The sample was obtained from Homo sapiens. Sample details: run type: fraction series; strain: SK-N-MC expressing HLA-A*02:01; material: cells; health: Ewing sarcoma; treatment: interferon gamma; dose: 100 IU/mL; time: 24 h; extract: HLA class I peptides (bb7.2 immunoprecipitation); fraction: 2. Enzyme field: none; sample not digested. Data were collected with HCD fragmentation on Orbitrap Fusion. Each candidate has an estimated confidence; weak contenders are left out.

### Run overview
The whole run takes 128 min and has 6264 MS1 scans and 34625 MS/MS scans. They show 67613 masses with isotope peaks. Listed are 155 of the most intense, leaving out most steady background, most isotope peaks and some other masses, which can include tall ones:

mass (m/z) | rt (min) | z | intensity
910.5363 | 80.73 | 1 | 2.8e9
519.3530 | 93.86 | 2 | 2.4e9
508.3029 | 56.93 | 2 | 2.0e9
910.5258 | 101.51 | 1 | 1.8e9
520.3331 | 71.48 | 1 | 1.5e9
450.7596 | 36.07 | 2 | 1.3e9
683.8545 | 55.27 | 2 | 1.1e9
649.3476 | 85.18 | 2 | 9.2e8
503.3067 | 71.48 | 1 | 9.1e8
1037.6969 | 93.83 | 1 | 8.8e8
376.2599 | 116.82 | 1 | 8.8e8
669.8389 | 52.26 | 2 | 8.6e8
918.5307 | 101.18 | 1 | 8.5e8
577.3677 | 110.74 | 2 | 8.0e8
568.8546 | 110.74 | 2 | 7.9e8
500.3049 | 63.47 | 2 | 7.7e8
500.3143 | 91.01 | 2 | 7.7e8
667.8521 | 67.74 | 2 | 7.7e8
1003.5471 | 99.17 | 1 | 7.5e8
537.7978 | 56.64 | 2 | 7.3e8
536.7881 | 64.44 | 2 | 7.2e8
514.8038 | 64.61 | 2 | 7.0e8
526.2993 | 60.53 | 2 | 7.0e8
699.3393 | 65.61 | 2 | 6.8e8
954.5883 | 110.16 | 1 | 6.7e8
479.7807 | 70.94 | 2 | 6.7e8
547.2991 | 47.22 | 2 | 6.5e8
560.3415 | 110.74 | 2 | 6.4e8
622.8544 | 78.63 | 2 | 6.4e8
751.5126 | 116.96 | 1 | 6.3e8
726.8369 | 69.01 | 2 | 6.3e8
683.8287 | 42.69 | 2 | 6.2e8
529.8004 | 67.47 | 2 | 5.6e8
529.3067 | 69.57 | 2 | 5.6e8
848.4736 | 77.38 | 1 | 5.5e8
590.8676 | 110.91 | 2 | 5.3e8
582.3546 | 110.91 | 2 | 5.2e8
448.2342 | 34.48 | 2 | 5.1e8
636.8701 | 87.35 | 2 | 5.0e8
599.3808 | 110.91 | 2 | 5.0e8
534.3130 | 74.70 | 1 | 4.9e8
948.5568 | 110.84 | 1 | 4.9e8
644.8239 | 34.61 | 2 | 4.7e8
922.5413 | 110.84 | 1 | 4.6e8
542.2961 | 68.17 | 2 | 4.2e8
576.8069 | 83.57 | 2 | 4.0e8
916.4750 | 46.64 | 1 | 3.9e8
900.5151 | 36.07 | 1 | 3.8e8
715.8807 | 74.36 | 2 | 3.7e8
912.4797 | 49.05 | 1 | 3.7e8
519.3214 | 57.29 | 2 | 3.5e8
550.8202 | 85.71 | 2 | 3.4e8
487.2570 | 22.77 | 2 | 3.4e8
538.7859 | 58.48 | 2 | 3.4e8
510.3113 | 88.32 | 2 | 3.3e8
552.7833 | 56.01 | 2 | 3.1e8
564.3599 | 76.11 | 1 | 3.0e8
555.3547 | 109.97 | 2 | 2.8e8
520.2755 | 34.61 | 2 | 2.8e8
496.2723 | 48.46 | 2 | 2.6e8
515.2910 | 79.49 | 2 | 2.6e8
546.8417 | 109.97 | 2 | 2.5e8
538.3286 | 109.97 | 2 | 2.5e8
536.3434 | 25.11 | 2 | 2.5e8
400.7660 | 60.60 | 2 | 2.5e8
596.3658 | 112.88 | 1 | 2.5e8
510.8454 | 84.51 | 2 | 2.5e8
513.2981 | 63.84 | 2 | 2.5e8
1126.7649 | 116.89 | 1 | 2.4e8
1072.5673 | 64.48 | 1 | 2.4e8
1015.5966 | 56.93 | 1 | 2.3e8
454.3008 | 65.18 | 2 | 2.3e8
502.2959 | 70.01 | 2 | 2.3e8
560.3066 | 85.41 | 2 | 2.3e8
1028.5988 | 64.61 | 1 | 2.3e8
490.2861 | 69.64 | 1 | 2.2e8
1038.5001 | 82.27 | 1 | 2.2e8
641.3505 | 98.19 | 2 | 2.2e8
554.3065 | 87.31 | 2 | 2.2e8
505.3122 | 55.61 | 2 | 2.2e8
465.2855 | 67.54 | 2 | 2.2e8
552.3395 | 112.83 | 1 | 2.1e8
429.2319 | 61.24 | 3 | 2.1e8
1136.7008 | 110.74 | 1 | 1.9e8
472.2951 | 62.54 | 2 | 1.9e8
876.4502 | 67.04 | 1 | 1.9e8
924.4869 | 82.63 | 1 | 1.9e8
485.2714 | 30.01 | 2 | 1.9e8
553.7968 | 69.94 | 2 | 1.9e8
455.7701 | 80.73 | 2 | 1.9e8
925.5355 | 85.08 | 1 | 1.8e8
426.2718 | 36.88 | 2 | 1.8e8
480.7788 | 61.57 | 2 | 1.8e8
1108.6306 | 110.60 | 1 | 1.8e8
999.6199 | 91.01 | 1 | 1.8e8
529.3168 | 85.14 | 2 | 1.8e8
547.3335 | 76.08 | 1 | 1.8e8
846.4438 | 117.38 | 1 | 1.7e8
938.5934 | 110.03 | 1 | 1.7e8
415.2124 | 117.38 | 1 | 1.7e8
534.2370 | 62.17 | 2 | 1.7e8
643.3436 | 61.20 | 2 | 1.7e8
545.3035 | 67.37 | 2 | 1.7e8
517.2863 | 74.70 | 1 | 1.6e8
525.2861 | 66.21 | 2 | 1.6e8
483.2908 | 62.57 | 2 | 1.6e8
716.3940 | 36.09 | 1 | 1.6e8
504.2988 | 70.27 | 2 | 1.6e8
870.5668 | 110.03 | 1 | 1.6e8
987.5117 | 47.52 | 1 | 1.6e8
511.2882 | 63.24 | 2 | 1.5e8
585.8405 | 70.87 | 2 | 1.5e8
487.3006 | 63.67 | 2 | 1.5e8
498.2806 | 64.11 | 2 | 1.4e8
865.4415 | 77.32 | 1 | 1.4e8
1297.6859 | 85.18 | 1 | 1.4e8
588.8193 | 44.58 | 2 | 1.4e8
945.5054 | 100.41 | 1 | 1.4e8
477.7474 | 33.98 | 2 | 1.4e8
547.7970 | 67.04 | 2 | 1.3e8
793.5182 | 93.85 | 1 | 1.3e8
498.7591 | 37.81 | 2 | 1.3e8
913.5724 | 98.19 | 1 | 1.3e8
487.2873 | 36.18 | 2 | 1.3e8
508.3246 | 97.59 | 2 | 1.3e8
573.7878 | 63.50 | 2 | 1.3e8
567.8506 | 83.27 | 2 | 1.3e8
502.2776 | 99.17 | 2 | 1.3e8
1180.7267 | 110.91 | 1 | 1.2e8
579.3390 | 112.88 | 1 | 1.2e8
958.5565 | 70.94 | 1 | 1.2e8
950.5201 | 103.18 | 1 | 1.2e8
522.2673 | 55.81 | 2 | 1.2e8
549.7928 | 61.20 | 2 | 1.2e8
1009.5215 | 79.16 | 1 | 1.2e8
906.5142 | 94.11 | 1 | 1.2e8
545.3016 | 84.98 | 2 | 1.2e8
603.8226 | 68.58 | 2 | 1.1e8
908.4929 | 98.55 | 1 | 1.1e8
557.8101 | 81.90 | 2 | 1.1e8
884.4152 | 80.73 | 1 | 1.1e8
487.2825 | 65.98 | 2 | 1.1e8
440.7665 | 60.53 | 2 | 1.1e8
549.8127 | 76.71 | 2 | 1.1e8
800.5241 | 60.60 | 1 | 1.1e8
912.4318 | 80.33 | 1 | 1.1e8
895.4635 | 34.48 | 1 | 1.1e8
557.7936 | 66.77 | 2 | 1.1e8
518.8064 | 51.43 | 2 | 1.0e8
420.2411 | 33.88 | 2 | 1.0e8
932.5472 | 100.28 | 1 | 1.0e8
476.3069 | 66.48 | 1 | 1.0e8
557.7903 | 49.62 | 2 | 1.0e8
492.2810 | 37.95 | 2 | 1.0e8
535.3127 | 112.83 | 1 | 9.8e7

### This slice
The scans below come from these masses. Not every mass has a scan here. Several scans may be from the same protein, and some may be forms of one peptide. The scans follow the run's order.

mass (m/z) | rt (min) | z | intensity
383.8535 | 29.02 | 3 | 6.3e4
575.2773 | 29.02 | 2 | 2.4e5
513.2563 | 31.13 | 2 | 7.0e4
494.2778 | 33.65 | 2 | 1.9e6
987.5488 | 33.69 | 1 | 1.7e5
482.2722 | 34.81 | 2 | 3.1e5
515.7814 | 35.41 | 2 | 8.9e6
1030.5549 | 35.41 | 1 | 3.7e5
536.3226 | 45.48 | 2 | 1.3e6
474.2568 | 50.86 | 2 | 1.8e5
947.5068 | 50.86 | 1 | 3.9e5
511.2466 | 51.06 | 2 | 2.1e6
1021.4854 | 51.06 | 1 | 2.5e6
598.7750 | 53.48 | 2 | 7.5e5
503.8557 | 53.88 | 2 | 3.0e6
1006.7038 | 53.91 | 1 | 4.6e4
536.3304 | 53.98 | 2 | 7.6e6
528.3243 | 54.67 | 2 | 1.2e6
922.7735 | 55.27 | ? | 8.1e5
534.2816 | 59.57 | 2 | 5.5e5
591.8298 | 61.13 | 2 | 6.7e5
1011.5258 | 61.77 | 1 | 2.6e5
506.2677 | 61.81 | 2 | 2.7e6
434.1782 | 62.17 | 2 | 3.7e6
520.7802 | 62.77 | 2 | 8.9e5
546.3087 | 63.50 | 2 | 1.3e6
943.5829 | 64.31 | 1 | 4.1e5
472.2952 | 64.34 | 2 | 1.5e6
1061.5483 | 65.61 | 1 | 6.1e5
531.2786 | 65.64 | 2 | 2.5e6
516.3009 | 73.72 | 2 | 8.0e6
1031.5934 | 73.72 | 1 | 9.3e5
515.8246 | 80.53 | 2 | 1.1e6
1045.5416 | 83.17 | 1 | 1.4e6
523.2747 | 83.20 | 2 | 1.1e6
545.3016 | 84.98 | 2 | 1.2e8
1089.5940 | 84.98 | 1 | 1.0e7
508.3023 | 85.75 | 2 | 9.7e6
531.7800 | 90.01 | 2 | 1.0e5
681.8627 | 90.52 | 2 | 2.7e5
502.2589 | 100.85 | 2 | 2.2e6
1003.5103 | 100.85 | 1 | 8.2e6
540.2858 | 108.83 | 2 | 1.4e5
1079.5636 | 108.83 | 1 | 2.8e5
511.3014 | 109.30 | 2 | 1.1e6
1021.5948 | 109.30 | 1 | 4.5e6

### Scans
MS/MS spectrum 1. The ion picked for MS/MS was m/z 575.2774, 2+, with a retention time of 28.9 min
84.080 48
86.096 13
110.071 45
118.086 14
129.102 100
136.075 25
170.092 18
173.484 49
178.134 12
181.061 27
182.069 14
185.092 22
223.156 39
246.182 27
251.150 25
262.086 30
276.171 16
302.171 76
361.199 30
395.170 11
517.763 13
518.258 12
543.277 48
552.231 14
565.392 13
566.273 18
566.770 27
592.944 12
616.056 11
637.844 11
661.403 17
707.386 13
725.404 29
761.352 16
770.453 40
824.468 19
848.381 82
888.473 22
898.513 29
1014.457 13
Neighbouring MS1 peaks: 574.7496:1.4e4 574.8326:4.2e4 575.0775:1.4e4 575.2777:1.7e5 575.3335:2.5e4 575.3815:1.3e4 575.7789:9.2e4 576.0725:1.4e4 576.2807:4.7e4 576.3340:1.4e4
Peptide matches:
#1 KM(ox)IENESPSV (confidence 0.90)
Peaks accounted for:
84.080  Imm-K-NH3
86.096  Imm-L/I
118.086  y1
302.171  y3
543.277  prec-CH4SO^2
566.273  prec-H2O^2
761.352  b6
848.381  b7
1014.457  b9-H2O

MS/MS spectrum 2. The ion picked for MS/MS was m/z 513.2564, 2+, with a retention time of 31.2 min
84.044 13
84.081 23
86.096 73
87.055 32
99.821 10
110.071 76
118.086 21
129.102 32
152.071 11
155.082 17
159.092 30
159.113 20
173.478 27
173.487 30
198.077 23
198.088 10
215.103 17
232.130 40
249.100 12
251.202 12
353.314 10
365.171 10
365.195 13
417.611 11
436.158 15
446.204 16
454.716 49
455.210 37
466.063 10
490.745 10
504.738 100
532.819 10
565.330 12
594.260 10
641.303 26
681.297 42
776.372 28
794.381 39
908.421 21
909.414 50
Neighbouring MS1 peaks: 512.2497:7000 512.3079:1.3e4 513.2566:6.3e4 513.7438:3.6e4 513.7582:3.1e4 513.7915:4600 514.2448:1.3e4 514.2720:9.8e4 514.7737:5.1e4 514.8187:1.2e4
Peptide matches:
#1 VQHNDSLNV (confidence 0.90)
Peaks accounted for:
84.044  Imm-Q-NH3
86.096  Imm-L/I
87.055  Imm-N
110.071  Imm-H
118.086  y1
215.103  y2-NH3
232.130  y2
365.195  b3
446.204  b8-NH3^2
454.716  b8^2
455.210  y8-NH3^2
504.738  prec-NH3^2
594.260  b5
681.297  b6
776.372  b7-H2O
794.381  b7
908.421  b8
909.414  y8-NH3

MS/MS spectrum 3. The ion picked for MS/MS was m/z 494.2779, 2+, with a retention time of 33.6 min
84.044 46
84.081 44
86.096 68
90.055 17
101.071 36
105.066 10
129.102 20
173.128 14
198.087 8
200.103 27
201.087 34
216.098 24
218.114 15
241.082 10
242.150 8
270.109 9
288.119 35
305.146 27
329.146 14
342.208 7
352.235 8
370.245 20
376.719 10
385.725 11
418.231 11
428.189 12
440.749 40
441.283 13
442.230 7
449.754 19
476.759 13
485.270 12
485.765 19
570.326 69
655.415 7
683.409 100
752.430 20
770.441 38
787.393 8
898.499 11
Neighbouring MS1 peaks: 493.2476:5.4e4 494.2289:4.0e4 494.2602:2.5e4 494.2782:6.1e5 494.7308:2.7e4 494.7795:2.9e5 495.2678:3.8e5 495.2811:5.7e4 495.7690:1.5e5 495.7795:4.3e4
Peptide matches:
#1 KLQAEISQA (confidence 0.99)
Peaks accounted for:
84.044  Imm-E-H2O
84.081  Imm-K-NH3
86.096  Imm-L/I
90.055  y1
101.071  Imm-Q
198.087  int SQ-H2O
200.103  y2-H2O
201.087  y2-NH3
216.098  int SQ
218.114  y2
242.150  int LQ
288.119  y3-NH3
305.146  y3
329.146  int QAE
342.208  b6^2
352.235  b3-H2O
370.245  b3
376.719  b7-H2O^2
385.725  b7^2
418.231  y4
440.749  b8-H2O^2
441.283  b4
442.230  int LQAE
449.754  b8^2
485.270  prec-H2O^2
485.765  prec-NH3^2
570.326  b5
655.415  a6
683.409  b6
752.430  b7-H2O
770.441  b7
898.499  b8

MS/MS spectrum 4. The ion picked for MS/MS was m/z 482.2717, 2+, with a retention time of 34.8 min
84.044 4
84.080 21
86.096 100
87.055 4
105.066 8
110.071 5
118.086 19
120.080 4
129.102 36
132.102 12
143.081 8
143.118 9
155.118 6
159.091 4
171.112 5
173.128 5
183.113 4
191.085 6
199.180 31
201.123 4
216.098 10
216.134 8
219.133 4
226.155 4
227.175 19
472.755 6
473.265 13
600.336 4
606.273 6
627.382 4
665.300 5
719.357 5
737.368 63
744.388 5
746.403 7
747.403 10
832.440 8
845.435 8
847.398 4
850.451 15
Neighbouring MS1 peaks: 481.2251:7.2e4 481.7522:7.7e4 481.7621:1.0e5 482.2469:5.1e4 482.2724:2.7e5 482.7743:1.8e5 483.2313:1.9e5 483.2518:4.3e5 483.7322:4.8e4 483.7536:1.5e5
Peptide matches:
#1 ILSKTSSDL (confidence 0.90)
Peaks accounted for:
84.080  Imm-K-NH3
86.096  Imm-L/I
132.102  y1
173.128  int LS-CO
183.113  int LS-H2O
199.180  a2
201.123  int LS
216.134  int SK
227.175  b2
473.265  prec-H2O^2
719.357  y7-H2O
737.368  y7
832.440  b8
850.451  y8

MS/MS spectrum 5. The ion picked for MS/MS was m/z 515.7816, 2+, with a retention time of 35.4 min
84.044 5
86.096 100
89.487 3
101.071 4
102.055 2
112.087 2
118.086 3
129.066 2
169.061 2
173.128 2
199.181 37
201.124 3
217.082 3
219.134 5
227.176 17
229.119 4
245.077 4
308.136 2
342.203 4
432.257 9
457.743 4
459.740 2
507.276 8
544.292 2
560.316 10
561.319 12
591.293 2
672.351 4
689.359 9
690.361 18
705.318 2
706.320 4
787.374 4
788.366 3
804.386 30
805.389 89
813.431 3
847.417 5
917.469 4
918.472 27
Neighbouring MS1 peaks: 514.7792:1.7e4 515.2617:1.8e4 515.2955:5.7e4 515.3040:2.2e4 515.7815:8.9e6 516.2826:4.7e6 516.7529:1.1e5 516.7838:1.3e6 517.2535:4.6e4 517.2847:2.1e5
Peptide matches:
#1 ILDEQGRTV (confidence 0.99)
Peaks accounted for:
84.044  Imm-E-H2O
86.096  Imm-L/I
101.071  Imm-Q
102.055  Imm-E
112.087  Imm-R-NH3
118.086  y1
199.181  a2
201.124  y2-H2O
217.082  int DE-CO
219.134  y2
227.176  b2
229.119  int LD
245.077  int DE
342.203  b3
432.257  y4
560.316  y5
689.359  y6
804.386  y7
917.469  y8

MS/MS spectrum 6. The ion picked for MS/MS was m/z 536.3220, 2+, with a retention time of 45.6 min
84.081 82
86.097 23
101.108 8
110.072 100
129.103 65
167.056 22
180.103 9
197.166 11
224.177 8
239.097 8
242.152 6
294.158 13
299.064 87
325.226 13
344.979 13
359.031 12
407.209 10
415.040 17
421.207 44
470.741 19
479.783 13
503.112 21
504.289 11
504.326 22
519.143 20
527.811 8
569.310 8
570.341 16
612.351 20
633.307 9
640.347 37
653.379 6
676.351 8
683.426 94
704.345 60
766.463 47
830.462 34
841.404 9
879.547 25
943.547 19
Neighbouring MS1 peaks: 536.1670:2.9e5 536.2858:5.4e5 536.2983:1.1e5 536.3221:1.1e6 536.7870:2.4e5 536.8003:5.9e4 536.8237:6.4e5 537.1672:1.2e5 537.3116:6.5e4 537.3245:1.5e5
Peptide matches:
#1 KLM(ox)PGRIQL (confidence 0.90)
Peaks accounted for:
84.081  Imm-K-NH3
86.097  Imm-L/I
101.108  a1
224.177  b2-H2O
242.152  y2-H2O
325.226  b3-CH4SO
504.326  prec-CH4SO^2
527.811  prec-NH3^2
683.426  y6
830.462  y7
879.547  y8-CH4SO
943.547  y8

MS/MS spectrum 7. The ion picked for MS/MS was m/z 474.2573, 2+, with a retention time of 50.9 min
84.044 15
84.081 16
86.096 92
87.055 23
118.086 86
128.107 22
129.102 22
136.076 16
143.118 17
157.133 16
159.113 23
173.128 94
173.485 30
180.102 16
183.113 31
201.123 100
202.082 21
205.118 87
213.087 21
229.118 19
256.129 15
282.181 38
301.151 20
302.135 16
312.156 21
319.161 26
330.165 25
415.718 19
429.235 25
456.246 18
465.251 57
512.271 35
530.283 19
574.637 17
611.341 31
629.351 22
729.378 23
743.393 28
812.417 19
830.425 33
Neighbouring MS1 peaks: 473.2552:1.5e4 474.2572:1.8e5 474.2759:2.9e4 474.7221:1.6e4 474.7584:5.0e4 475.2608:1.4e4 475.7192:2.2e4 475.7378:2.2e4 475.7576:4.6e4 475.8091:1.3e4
Peptide matches:
#1 VTVETVNSV (confidence 0.99)
Peaks accounted for:
84.044  Imm-E-H2O
87.055  Imm-N
118.086  y1
173.128  a2
183.113  b2-H2O
201.123  b2
202.082  int NS
205.118  y2
229.118  int VE
282.181  b3-H2O
301.151  y3-H2O
302.135  y3-NH3
312.156  int TVE-H2O
319.161  y3
330.165  int TVE
429.235  b4
465.251  prec-H2O^2
512.271  b5-H2O
530.283  b5
611.341  b6-H2O
629.351  b6
729.378  y7-H2O
743.393  b7
812.417  b8-H2O
830.425  b8

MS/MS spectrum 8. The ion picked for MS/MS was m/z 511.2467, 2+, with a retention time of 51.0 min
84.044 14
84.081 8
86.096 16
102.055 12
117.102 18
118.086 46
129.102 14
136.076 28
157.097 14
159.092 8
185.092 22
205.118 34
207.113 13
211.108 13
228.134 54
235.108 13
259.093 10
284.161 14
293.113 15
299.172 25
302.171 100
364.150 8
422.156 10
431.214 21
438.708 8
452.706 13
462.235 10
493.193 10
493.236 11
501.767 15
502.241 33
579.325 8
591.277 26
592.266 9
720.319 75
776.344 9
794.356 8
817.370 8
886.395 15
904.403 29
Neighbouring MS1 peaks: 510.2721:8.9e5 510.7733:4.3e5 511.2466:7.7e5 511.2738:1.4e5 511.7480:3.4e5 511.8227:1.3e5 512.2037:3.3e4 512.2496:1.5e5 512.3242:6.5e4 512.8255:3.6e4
Peptide matches:
#1 VQAYEEPSV (confidence 0.99)
Peaks accounted for:
84.044  Imm-E-H2O
102.055  Imm-E
118.086  y1
136.076  Imm-Y
157.097  int PS-CO
185.092  int PS
205.118  y2
207.113  int AY-CO
211.108  b2-NH3
228.134  b2
235.108  int AY
259.093  int EE
284.161  y3-H2O
293.113  int YE
299.172  b3
302.171  y3
364.150  int AYE
422.156  int YEE
431.214  y4
462.235  b4
493.193  int AYEE
502.241  prec-H2O^2
591.277  b5
720.319  b6
776.344  y7-H2O
794.356  y7
817.370  b7
886.395  b8-H2O
904.403  b8

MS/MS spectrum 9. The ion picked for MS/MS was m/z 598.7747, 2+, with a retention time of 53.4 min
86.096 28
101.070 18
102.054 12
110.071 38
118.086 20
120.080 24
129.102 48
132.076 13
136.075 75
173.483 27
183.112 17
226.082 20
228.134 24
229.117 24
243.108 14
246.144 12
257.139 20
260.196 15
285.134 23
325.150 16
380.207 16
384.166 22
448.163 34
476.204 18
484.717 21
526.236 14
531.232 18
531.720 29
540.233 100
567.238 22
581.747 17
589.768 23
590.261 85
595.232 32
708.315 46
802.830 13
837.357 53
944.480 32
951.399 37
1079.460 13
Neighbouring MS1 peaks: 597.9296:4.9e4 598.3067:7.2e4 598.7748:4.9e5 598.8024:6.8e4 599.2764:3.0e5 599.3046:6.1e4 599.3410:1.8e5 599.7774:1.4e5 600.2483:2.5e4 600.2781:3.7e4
Peptide matches:
#1 YM(ox)HFLENQV (confidence 0.99)
Peaks accounted for:
86.096  Imm-L/I
101.070  Imm-Q
102.054  Imm-E
110.071  Imm-H
118.086  y1
120.080  Imm-F
136.075  Imm-Y
228.134  y2-H2O
229.117  y2-NH3
243.108  int NQ
246.144  y2
257.139  int HF-CO
285.134  int HF
384.166  b3-CH4SO
448.163  b3
476.204  b7^2
531.232  b8-H2O^2
531.720  b8-NH3^2
540.233  b8^2
567.238  a4
589.768  prec-H2O^2
590.261  prec-NH3^2
595.232  b4
708.315  b5
837.357  b6
951.399  b7
1079.460  b8

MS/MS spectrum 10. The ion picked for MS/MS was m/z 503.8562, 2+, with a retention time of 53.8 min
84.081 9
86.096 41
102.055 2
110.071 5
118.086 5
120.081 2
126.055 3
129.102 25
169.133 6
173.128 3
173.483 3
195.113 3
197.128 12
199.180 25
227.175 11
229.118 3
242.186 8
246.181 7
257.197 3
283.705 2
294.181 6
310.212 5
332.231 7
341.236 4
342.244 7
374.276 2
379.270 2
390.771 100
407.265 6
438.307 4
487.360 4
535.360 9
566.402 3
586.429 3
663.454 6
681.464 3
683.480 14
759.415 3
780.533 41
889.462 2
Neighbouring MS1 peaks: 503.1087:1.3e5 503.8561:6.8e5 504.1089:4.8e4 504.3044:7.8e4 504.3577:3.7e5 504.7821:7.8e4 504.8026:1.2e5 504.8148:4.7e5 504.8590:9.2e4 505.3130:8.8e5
Peptide matches:
#1 LLPPVLKKV (confidence 0.99)
Peaks accounted for:
84.081  Imm-K-NH3
86.096  Imm-L/I
118.086  y1
169.133  int PV-CO
195.113  int PP
197.128  int PV
199.180  a2
227.175  b2
242.186  int LK
246.181  y2
257.197  int KK
294.181  int PPV
310.212  int PVL
342.244  y6^2
374.276  y3
390.771  y7^2
407.265  int LPPV
438.307  int PVLK
487.360  y4
535.360  int PPVLK
566.402  int PVLKK
586.429  y5
663.454  int PPVLKK
683.480  y6
780.533  y7

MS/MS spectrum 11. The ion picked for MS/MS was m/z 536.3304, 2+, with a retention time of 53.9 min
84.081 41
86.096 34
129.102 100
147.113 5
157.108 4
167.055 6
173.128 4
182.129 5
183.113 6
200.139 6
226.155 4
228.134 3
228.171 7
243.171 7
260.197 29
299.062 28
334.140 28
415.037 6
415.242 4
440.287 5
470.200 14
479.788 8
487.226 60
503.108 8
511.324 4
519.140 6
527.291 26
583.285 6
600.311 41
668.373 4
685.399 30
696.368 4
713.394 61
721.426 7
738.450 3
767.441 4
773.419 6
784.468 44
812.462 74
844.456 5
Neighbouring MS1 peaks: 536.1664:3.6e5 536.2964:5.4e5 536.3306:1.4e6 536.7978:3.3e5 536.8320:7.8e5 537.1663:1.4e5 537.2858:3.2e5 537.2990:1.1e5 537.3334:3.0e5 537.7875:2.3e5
Peptide matches:
#1 RQSDLLVKL (confidence 0.99)
Peaks accounted for:
84.081  Imm-K-NH3
86.096  Imm-L/I
228.171  int VK
243.171  y2-NH3
260.197  y2
470.200  b4-NH3
487.226  b4
583.285  b5-NH3
600.311  b5
685.399  a6
696.368  b6-NH3
713.394  b6
784.468  a7
812.462  b7

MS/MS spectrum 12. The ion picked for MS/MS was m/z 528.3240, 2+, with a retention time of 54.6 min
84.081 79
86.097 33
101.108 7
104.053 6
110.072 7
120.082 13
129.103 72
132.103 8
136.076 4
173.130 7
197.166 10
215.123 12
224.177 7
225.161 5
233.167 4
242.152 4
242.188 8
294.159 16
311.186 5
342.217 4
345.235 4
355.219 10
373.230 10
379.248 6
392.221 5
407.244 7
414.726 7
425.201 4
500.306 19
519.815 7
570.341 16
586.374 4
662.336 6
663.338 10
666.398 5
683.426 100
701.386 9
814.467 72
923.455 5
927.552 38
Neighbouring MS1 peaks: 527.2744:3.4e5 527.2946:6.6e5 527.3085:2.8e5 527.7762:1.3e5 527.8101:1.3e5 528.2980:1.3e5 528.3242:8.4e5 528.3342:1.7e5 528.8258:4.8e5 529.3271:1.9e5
Against scan 6, this peptide measures about 16.00 Da lighter. Shared peaks include scan 6's y6. Shifted by that mass: scan 6's y7 to 814.467, y8 to 927.552.
Peptide matches:
#1 KLMPGRIQL (confidence 0.99)
Peaks accounted for:
84.081  Imm-K-NH3
86.097  Imm-L/I
101.108  a1
104.053  Imm-M
132.103  y1
224.177  b2-H2O
225.161  b2-NH3
242.152  y2-H2O
242.188  b2
311.186  int PGR
342.217  y6^2
345.235  a3
355.219  b3-H2O
373.230  b3
519.815  prec-NH3^2
586.374  y5
666.398  y6-NH3
683.426  y6
814.467  y7
927.552  y8

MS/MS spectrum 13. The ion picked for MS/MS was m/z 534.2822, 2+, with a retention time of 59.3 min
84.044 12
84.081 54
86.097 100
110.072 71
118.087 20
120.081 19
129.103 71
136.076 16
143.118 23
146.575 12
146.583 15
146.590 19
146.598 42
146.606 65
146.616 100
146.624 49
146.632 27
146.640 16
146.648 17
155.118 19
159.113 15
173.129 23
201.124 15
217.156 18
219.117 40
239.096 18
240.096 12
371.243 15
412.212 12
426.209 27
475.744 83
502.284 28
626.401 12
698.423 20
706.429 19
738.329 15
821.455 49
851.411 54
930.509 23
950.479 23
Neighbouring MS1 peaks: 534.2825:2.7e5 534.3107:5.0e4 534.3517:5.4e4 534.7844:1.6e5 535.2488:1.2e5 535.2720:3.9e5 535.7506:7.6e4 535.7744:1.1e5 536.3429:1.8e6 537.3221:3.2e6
Peptide matches:
#1 M(ox)VDGRYLVV (confidence 0.99)
Peaks accounted for:
86.097  Imm-L/I
118.087  y1
136.076  Imm-Y
217.156  y2
219.117  a2
426.209  b7^2
475.744  b8^2
502.284  prec-CH4SO^2
706.429  y6
738.329  b6
821.455  y7
851.411  b7
950.479  b8

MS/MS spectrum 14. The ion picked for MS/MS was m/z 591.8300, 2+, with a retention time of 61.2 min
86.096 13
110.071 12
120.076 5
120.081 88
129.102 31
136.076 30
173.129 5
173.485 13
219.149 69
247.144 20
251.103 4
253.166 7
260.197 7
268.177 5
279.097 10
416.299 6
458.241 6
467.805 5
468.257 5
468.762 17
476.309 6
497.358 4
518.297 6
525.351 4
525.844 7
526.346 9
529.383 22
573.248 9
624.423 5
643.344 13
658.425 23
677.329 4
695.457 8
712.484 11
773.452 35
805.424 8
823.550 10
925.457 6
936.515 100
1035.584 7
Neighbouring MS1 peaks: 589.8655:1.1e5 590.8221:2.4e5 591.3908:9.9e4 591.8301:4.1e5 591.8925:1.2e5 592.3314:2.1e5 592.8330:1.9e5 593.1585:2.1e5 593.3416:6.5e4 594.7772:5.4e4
Peptide matches:
#1 FVYDEIRKL (confidence 0.99)
Peaks accounted for:
86.096  Imm-L/I
120.081  Imm-F
136.076  Imm-Y
219.149  a2
247.144  b2
251.103  int YD-CO
260.197  y2
279.097  int YD
416.299  y3
468.762  y7^2
518.297  y8^2
529.383  y4
658.425  y5
773.452  y6
936.515  y7
1035.584  y8

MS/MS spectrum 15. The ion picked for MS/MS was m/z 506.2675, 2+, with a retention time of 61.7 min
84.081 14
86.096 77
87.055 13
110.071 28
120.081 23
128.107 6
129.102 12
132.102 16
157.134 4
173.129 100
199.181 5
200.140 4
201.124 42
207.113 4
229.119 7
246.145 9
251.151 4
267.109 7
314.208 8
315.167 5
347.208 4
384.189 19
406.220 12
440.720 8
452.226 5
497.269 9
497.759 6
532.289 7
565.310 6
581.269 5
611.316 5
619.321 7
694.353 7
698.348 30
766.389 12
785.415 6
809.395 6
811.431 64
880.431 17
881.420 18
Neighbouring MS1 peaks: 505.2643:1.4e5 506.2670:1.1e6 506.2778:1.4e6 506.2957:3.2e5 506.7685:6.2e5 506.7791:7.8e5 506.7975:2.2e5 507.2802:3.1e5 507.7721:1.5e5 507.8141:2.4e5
Peptide matches:
#1 KAFGQSFNL (confidence 0.99)
Peaks accounted for:
84.081  Imm-K-NH3
86.096  Imm-L/I
87.055  Imm-N
120.081  Imm-F
132.102  y1
200.140  b2
229.119  y2-NH3
246.145  y2
347.208  b3
440.720  b8^2
497.759  prec-NH3^2
532.289  b5
619.321  b6
766.389  b7
880.431  b8

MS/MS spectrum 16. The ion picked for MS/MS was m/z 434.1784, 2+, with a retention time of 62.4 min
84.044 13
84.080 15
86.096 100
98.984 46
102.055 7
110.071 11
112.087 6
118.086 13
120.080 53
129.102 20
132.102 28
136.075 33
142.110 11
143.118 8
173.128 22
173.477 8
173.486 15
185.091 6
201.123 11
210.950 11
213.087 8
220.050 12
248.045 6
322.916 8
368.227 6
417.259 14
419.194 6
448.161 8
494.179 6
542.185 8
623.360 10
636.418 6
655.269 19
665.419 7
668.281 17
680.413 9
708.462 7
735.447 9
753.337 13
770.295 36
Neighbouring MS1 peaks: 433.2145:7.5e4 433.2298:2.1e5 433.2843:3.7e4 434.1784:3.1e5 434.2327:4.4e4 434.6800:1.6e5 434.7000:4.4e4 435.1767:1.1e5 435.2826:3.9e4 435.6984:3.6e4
Peptide matches: none found

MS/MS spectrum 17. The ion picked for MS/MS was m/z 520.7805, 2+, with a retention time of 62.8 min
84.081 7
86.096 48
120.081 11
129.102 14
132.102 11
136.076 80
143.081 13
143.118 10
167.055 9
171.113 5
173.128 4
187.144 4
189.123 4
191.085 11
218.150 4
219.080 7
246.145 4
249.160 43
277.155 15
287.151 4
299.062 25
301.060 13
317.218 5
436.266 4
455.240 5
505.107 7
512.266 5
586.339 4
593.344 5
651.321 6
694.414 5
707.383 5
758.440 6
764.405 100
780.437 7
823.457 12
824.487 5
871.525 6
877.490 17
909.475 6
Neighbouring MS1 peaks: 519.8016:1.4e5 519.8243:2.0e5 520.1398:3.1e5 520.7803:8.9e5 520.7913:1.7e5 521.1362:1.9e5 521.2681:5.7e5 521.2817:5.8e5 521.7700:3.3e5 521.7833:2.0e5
Peptide matches:
#1 YLGNFRSAL (confidence 0.99)
Peaks accounted for:
86.096  Imm-L/I
120.081  Imm-F
132.102  y1
136.076  Imm-Y
143.118  int LG-CO
171.113  int LG
249.160  a2
277.155  b2
512.266  prec-NH3^2
593.344  y5
707.383  y6
764.405  y7
877.490  y8

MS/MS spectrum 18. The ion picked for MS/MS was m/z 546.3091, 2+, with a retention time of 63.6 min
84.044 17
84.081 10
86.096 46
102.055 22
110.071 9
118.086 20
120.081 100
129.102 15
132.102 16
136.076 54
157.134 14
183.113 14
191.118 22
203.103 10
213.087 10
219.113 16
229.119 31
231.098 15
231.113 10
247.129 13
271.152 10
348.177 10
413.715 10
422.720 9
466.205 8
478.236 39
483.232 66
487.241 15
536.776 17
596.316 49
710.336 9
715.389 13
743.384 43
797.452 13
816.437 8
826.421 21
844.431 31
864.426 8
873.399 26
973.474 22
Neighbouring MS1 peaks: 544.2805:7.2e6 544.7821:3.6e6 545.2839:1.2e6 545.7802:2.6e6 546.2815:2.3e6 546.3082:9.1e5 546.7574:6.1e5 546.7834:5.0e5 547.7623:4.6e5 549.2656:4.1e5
Peptide matches:
#1 ALQKIENYL (confidence 0.90)
Peaks accounted for:
84.044  Imm-E-H2O
84.081  Imm-K-NH3
86.096  Imm-L/I
102.055  Imm-E
132.102  y1
136.076  Imm-Y
157.134  a2
797.452  b7

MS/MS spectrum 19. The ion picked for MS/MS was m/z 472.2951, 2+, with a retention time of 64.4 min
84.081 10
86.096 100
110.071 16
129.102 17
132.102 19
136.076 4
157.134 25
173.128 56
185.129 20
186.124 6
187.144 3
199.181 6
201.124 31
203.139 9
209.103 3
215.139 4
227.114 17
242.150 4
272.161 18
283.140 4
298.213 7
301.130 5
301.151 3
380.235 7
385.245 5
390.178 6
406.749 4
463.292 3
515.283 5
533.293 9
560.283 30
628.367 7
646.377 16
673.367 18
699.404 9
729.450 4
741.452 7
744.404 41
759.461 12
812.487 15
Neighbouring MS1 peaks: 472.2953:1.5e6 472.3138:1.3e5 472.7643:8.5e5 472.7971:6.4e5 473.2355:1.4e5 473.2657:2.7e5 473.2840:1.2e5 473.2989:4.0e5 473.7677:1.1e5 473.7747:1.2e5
Peptide matches:
#1 ALIIDGKTL (confidence 0.85)
#2 none of these (confidence 0.15)
Peaks accounted for:
84.081  Imm-K-NH3
86.096  Imm-L/I
132.102  y1
157.134  a2
185.129  b2
186.124  int GK
201.124  y4-NH3^2
215.139  y2-H2O
298.213  b3
301.151  int DGK
380.235  y7^2
406.749  b8^2
463.292  prec-H2O^2
515.283  y5-H2O
533.293  y5
628.367  y6-H2O
646.377  y6
741.452  y7-H2O
759.461  y7
812.487  b8
Probably co-isolated: SLAIGLYHA [z=2] - y2 227.114, b3 272.161, b4 385.245, y3 390.178, y5 560.283, y6 673.367, y7 744.404

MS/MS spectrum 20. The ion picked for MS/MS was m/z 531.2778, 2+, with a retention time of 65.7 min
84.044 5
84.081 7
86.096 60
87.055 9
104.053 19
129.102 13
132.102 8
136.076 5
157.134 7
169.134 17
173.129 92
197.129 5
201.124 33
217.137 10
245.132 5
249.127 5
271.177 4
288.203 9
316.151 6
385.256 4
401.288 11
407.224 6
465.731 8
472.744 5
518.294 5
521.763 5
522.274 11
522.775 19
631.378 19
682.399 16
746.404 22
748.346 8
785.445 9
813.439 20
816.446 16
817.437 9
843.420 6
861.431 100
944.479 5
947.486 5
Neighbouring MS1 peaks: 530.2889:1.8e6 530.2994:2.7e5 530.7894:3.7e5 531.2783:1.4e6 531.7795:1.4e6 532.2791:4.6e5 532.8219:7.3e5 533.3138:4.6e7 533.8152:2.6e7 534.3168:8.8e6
Peptide matches:
#1 SLDDTELRL (confidence 0.98)
Peaks accounted for:
84.044  Imm-E-H2O
86.096  Imm-L/I
132.102  y1
173.129  a2
201.124  b2
271.177  y2-NH3
288.203  y2
316.151  b3
401.288  y3
465.731  b8^2
522.274  prec-H2O^2
631.378  y5
746.404  y6
843.420  y7-H2O
861.431  y7

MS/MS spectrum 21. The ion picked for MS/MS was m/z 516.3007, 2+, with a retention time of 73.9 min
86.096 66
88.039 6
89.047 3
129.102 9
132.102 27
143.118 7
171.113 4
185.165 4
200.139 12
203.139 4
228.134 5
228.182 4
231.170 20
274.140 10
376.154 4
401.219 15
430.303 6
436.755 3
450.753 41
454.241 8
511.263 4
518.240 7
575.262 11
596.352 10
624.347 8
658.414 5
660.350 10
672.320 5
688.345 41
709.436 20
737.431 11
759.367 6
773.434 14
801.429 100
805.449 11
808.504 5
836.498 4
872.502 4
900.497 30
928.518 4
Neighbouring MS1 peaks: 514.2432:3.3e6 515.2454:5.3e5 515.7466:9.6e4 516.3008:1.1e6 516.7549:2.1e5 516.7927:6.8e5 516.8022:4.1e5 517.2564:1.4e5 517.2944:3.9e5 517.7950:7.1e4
Peptide matches:
#1 RVM(ox)DGLLVI (confidence 0.99)
Peaks accounted for:
86.096  Imm-L/I
88.039  Imm-D
132.102  y1
143.118  int GL-CO
171.113  int GL
228.182  a2
231.170  y2
401.219  b7^2
450.753  b8^2
454.241  b4-CH4SO
511.263  b5-CH4SO
518.240  b4
575.262  b5
624.347  b6-CH4SO
660.350  a6
688.345  b6
737.431  b7-CH4SO
773.434  a7
801.429  b7
836.498  b8-CH4SO
872.502  a8
900.497  b8

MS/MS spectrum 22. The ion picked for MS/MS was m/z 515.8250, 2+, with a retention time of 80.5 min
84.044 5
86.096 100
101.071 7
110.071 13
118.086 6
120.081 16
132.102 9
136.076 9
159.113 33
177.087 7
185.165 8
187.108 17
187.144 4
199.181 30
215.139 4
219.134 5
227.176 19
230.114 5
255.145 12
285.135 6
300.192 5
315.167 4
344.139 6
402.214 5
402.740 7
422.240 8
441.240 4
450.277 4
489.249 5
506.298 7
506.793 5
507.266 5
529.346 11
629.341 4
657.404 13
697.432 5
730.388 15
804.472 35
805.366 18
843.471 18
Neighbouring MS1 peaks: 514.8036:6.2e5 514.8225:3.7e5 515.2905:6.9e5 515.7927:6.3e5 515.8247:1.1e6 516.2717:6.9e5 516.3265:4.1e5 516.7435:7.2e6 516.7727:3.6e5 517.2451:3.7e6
Peptide matches:
#1 LLFQGRALL (confidence 0.99)
Peaks accounted for:
84.044  Imm-Q-NH3
86.096  Imm-L/I
101.071  Imm-Q
120.081  Imm-F
132.102  y1
199.181  a2
227.176  b2
402.740  y7^2
450.277  b8^2
529.346  y5
657.404  y6
804.472  y7
Probably co-isolated: SVITQVFHV [z=2] - y1 118.086, b2 187.108, y2 255.145, b3 300.192, y3 402.214, y5 629.341, y6 730.388, y7 843.471

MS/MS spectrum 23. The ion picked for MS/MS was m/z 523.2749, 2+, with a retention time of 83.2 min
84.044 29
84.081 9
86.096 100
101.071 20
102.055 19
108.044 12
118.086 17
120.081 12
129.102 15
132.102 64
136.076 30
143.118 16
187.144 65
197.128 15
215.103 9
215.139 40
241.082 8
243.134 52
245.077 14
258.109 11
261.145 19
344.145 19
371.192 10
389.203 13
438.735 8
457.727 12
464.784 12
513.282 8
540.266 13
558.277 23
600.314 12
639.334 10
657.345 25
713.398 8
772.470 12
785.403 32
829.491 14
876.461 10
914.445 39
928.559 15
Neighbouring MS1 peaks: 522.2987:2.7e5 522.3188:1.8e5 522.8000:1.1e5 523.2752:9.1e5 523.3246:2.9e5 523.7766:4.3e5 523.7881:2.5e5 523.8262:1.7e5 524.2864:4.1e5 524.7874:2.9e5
Peptide matches:
#1 TLVDEVQEL (confidence 0.99)
Peaks accounted for:
84.044  Imm-E-H2O
86.096  Imm-L/I
101.071  Imm-Q
102.055  Imm-E
132.102  y1
187.144  a2
197.128  b2-H2O
215.103  int VD
215.139  b2
243.134  y2-H2O
245.077  int DE
258.109  int QE
261.145  y2
344.145  int VDE
371.192  y3-H2O
389.203  y3
540.266  b5-H2O
558.277  b5
639.334  b6-H2O
657.345  b6
785.403  b7
914.445  b8
Probably co-isolated: GLYLSPHFL [z=2] - y4 513.282, y5 600.314, y6 713.398, y7 876.461

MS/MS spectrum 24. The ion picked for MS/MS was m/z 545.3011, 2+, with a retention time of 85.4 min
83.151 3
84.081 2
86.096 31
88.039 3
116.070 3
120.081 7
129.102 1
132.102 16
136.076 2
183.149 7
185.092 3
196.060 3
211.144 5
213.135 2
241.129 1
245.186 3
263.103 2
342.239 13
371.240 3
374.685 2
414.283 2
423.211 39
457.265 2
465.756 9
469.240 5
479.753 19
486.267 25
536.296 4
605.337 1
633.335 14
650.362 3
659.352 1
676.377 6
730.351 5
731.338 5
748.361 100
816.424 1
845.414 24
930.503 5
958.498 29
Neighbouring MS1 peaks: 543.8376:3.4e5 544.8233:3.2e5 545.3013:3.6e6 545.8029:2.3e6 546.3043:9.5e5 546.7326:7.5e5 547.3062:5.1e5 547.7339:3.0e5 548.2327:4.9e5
Peptide matches:
#1 RTLDFDPLL (confidence 0.99)
Peaks accounted for:
86.096  Imm-L/I
88.039  Imm-D
120.081  Imm-F
132.102  y1
183.149  int PL-CO
211.144  int PL
241.129  b2-NH3
245.186  y2
263.103  int DF
342.239  y3
371.240  b3
374.685  b6^2
423.211  b7^2
457.265  y4
469.240  b4-NH3
479.753  b8^2
486.267  b4
536.296  prec-H2O^2
605.337  a5
633.335  b5
730.351  b6-H2O
731.338  b6-NH3
748.361  b6
845.414  b7
930.503  a8
958.498  b8

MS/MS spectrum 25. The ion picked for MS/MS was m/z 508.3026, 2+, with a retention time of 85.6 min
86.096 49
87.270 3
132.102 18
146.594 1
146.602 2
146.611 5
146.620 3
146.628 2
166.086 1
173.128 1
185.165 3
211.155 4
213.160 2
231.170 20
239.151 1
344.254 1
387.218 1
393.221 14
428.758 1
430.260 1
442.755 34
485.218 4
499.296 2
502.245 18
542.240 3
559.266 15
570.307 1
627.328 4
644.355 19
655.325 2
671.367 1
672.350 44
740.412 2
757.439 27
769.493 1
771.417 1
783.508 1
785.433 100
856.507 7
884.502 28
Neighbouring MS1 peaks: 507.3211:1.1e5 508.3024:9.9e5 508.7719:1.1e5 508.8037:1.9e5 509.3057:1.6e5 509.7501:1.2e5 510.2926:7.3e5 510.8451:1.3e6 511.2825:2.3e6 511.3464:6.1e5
Against scan 21, this peptide measures about 16.00 Da lighter. Recurring here: that scan's y1 and y2. Moved by the same mass, divided by the ion's charge: scan 21's b4 to 502.245, b5 to 559.266, b6 to 672.350, b7 to 785.433, b7^2 to 393.221.
Peptide matches:
#1 RVMDGLLVI (confidence 0.99)
Peaks accounted for:
86.096  Imm-L/I
132.102  y1
213.160  y2-H2O
231.170  y2
239.151  b2-NH3
344.254  y3
387.218  b3
393.221  b7^2
442.755  b8^2
485.218  b4-NH3
499.296  prec-H2O^2
502.245  b4
542.240  b5-NH3
559.266  b5
644.355  a6
655.325  b6-NH3
672.350  b6
757.439  a7
785.433  b7
856.507  a8
884.502  b8

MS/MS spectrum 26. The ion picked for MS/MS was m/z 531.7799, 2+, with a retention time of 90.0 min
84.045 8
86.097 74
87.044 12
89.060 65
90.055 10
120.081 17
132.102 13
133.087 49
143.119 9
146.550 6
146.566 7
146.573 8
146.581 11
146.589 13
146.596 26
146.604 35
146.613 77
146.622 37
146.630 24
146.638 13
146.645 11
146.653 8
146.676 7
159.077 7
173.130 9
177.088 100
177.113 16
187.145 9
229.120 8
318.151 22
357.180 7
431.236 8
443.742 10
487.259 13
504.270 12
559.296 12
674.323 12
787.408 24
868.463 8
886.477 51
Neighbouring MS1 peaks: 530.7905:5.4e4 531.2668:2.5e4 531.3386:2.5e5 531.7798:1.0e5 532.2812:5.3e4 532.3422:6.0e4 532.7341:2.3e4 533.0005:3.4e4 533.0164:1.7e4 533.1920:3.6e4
Peptide matches:
#1 GLM(ox)LQDLVSA (confidence 0.99)
Peaks accounted for:
84.045  Imm-Q-NH3
86.097  Imm-L/I
90.055  y1
143.119  a2
159.077  y2-H2O
177.088  y2
229.120  int DL
318.151  b3
357.180  int LQD
431.236  b4
504.270  y5
559.296  b5
674.323  b6
787.408  b7
868.463  b8-H2O
886.477  b8

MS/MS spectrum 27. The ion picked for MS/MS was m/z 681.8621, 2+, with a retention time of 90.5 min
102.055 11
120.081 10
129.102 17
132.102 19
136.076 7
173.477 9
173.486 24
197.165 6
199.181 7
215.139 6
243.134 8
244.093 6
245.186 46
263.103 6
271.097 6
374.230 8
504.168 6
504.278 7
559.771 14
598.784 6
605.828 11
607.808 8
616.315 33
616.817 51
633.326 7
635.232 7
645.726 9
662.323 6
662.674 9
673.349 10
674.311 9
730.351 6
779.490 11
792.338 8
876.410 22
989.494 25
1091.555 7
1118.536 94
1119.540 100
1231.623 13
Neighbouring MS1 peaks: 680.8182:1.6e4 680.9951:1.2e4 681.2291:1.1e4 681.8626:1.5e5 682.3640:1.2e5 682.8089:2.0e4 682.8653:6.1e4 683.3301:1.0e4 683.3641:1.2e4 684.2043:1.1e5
Peptide matches:
#1 KIFDENELELL (confidence 0.99)
Peaks accounted for:
102.055  Imm-E
120.081  Imm-F
132.102  y1
215.139  int EL-CO
243.134  int EL
244.093  int EN
245.186  y2
263.103  int FD
374.230  y3
504.278  b4
559.771  b9^2
607.808  b10-NH3^2
616.315  b10^2
616.817  b10^2 iso1
633.326  b5
673.349  prec-NH3^2
876.410  b7
989.494  b8
1118.536  b9
1119.540  b9 iso1
1231.623  b10

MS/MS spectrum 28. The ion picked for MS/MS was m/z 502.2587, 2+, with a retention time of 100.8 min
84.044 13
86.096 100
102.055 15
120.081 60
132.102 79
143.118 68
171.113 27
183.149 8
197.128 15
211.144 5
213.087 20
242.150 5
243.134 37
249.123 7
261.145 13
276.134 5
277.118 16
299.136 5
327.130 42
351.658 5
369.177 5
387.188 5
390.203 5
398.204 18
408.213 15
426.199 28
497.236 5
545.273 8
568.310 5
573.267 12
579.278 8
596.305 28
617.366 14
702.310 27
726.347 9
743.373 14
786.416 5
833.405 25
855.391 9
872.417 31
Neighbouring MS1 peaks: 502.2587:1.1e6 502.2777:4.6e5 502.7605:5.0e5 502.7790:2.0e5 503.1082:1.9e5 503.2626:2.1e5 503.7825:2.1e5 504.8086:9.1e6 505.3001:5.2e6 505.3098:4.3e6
Peptide matches:
#1 GLPDNVFEL (confidence 0.99)
Peaks accounted for:
84.044  Imm-E-H2O
86.096  Imm-L/I
102.055  Imm-E
120.081  Imm-F
132.102  y1
143.118  a2
171.113  b2
183.149  int LP-CO
211.144  int LP
213.087  int PD
243.134  y2-H2O
249.123  int FE-CO
261.145  y2
277.118  int FE
327.130  int PDN
390.203  y3-H2O
408.213  y3
426.199  int PDNV
497.236  b5
568.310  a6
573.267  int PDNVF
579.278  b6-NH3
596.305  b6
702.310  int PDNVFE
726.347  b7-NH3
743.373  b7
833.405  y7
855.391  b8-NH3
872.417  b8

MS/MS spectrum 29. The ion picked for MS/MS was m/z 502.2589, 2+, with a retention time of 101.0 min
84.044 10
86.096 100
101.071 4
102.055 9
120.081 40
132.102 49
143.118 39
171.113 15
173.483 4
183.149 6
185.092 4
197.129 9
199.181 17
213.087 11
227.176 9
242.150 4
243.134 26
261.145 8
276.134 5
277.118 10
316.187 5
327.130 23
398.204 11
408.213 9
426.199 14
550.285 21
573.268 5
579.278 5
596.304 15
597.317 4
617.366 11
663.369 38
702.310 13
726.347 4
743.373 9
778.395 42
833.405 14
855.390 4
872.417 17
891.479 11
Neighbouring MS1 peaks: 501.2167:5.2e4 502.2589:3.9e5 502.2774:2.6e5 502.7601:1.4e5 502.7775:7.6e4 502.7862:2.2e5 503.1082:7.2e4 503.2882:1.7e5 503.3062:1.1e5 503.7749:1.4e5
The same precursor as scan 28 and at about the same time. Recurring here: that scan's b2, b6, b7, b8, y1, y2, y3 and y7.
Peptide matches:
#1 GLPDNVFEL (confidence 0.99)
Peaks accounted for:
84.044  Imm-E-H2O
86.096  Imm-L/I
102.055  Imm-E
120.081  Imm-F
132.102  y1
143.118  a2
171.113  b2
185.092  int PD-CO
213.087  int PD
243.134  y2-H2O
261.145  y2
277.118  int FE
327.130  int PDN
408.213  y3
426.199  int PDNV
573.268  int PDNVF
579.278  b6-NH3
596.304  b6
702.310  int PDNVFE
726.347  b7-NH3
743.373  b7
833.405  y7
855.390  b8-NH3
872.417  b8

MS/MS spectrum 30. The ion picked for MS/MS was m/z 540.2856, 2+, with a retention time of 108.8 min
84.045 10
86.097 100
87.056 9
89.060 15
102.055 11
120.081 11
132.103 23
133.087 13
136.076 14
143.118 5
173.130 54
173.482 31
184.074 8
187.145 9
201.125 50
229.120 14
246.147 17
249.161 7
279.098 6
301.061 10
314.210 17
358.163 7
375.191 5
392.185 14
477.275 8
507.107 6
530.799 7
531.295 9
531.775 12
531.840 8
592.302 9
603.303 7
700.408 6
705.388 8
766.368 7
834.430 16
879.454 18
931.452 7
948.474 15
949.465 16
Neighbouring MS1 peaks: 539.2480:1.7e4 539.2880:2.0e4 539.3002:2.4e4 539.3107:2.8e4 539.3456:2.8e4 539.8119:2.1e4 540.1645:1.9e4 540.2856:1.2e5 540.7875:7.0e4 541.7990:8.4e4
Peptide matches:
#1 SLLYDLENL (confidence 0.99)
Peaks accounted for:
84.045  Imm-E-H2O
86.097  Imm-L/I
87.056  Imm-N
102.055  Imm-E
132.103  y1
136.076  Imm-Y
173.130  a2
201.125  b2
229.120  y2-NH3
246.147  y2
279.098  int YD
314.210  b3
358.163  y3-NH3
375.191  y3
392.185  int LYD
477.275  b4
531.775  prec-NH3^2
592.302  b5
603.303  y5
705.388  b6
766.368  y6
834.430  b7
879.454  y7
931.452  b8-NH3
948.474  b8

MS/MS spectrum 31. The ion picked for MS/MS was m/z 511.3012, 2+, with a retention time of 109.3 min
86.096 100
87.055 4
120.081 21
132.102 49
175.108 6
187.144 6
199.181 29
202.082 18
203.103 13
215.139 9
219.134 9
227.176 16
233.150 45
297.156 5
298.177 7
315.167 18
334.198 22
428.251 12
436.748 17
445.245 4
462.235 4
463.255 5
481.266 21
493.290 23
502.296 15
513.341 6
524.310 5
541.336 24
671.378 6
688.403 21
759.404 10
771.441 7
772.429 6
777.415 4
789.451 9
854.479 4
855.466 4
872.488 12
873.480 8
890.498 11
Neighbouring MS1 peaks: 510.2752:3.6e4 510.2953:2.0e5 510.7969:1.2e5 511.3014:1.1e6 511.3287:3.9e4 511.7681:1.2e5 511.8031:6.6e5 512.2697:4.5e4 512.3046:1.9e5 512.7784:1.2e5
Peptide matches:
#1 LLSNLFTTL (confidence 0.99)
Peaks accounted for:
86.096  Imm-L/I
87.055  Imm-N
120.081  Imm-F
132.102  y1
175.108  int TT-CO
199.181  a2
202.082  int SN
203.103  int TT
215.139  y2-H2O
227.176  b2
233.150  y2
297.156  int LSN-H2O
315.167  int LSN
334.198  y3
428.251  b4
462.235  int SNLF
463.255  y4-H2O
481.266  y4
502.296  prec-H2O^2
513.341  a5
524.310  b5-NH3
541.336  b5
671.378  b6-NH3
688.403  b6
771.441  b7-H2O
772.429  b7-NH3
777.415  y7-H2O
789.451  b7
872.488  b8-H2O
873.480  b8-NH3
890.498  b8

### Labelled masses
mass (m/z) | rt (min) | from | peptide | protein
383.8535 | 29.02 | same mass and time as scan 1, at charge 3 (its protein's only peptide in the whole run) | KM(ox)IENESPSV | SETBP1 (rests on one peptide)
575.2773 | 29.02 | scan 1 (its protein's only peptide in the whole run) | KM(ox)IENESPSV | SETBP1 (rests on one peptide)
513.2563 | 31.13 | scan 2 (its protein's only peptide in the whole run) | VQHNDSLNV | PIK3R1 (or a close relative) (rests on one peptide)
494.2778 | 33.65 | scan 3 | KLQAEISQA | PRPF3
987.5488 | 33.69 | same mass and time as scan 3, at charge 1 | KLQAEISQA | PRPF3
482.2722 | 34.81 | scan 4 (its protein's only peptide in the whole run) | ILSKTSSDL | TXNL4B (rests on one peptide)
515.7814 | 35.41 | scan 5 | ILDEQGRTV | PRPF3
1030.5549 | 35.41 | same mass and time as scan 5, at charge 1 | ILDEQGRTV | PRPF3
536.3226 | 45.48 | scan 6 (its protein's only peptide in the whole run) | KLM(ox)PGRIQL | RBM47 (rests on one peptide)
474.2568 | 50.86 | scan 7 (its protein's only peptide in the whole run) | VTVETVNSV | DMTF1 (rests on one peptide)
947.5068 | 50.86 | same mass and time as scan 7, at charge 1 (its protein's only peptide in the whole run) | VTVETVNSV | DMTF1 (rests on one peptide)
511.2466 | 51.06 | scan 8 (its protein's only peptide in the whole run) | VQAYEEPSV | POP1 (rests on one peptide)
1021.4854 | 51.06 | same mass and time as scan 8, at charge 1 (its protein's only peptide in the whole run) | VQAYEEPSV | POP1 (rests on one peptide)
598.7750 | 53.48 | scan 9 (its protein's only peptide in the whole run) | YM(ox)HFLENQV | DENND11 (rests on one peptide)
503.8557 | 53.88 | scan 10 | LLPPVLKKV | CARMIL1
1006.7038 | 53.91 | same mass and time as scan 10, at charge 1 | LLPPVLKKV | CARMIL1
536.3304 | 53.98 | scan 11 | RQSDLLVKL | EXOSC9
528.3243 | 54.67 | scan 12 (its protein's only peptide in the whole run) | KLMPGRIQL | RBM47 (rests on one peptide)
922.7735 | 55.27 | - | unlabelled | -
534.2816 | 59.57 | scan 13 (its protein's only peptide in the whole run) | M(ox)VDGRYLVV | TRIM56 (rests on one peptide)
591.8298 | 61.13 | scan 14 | FVYDEIRKL | ATP1A3 (or a close relative)
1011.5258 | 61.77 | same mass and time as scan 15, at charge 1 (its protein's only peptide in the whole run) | KAFGQSFNL | ZNF696 (rests on one peptide)
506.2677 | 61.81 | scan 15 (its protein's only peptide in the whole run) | KAFGQSFNL | ZNF696 (rests on one peptide)
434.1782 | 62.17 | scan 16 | unlabelled | -
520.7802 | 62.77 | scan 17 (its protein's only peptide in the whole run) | YLGNFRSAL | TTC4 (rests on one peptide)
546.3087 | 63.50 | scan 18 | ALQKIENYL | CARMIL1
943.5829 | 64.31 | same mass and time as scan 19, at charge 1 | ALIIDGKTL | ATP8A1
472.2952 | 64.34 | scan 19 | ALIIDGKTL | ATP8A1
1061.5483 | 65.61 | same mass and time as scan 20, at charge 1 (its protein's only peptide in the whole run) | SLDDTELRL | RSAD1 (rests on one peptide)
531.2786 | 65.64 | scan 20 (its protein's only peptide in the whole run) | SLDDTELRL | RSAD1 (rests on one peptide)
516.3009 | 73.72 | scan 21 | RVM(ox)DGLLVI | EXOSC9
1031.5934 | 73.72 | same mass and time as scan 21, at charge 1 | RVM(ox)DGLLVI | EXOSC9
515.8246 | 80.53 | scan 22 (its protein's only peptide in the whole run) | LLFQGRALL | MPV17L2 (rests on one peptide)
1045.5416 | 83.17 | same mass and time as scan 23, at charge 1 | TLVDEVQEL | ATP8A1
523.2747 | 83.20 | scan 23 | TLVDEVQEL | ATP8A1
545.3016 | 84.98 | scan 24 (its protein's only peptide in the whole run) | RTLDFDPLL | AKIRIN2 (rests on one peptide)
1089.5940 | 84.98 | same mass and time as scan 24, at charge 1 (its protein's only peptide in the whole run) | RTLDFDPLL | AKIRIN2 (rests on one peptide)
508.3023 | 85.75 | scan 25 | RVMDGLLVI | EXOSC9
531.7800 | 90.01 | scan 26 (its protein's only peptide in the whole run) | GLM(ox)LQDLVSA | MCM3AP (rests on one peptide)
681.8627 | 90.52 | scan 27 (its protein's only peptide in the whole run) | KIFDENELELL | NEDD4 (or a close relative) (rests on one peptide)
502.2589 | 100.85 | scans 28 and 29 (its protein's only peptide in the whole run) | GLPDNVFEL | LRRC8B (rests on one peptide)
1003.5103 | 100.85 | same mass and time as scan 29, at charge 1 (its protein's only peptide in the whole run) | GLPDNVFEL | LRRC8B (rests on one peptide)
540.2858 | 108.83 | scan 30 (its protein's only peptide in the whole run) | SLLYDLENL | ARPC2 (rests on one peptide)
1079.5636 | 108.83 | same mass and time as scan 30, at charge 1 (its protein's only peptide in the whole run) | SLLYDLENL | ARPC2 (rests on one peptide)
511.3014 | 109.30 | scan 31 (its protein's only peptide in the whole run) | LLSNLFTTL | IPO13 (rests on one peptide)
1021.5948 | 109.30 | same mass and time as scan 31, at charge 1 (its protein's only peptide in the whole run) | LLSNLFTTL | IPO13 (rests on one peptide)

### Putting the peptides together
- Scans 3 and 5: 2 peptides of U4/U6 small nuclear ribonucleoprotein Prp3 (PRPF3, O43395). These scans cover residues 257-265 and 350-358 of its 683 residues.
- Scans 10 and 18: 2 peptides of F-actin-uncapping protein LRRC16A (CARMIL1, Q5VZK9). These scans cover residues 653-661 and 1296-1304 of its 1371 residues.
- Scans 11, 21 and 25: 2 peptides of Exosome complex component RRP45 (EXOSC9, Q06265). These scans cover residues 94-102 and 215-223 of its 439 residues.
- Scans 19 and 23: 2 peptides of Phospholipid-transporting ATPase IA (ATP8A1, Q9Y2Q0). These scans cover residues 741-749 and 1079-1087 of its 1164 residues.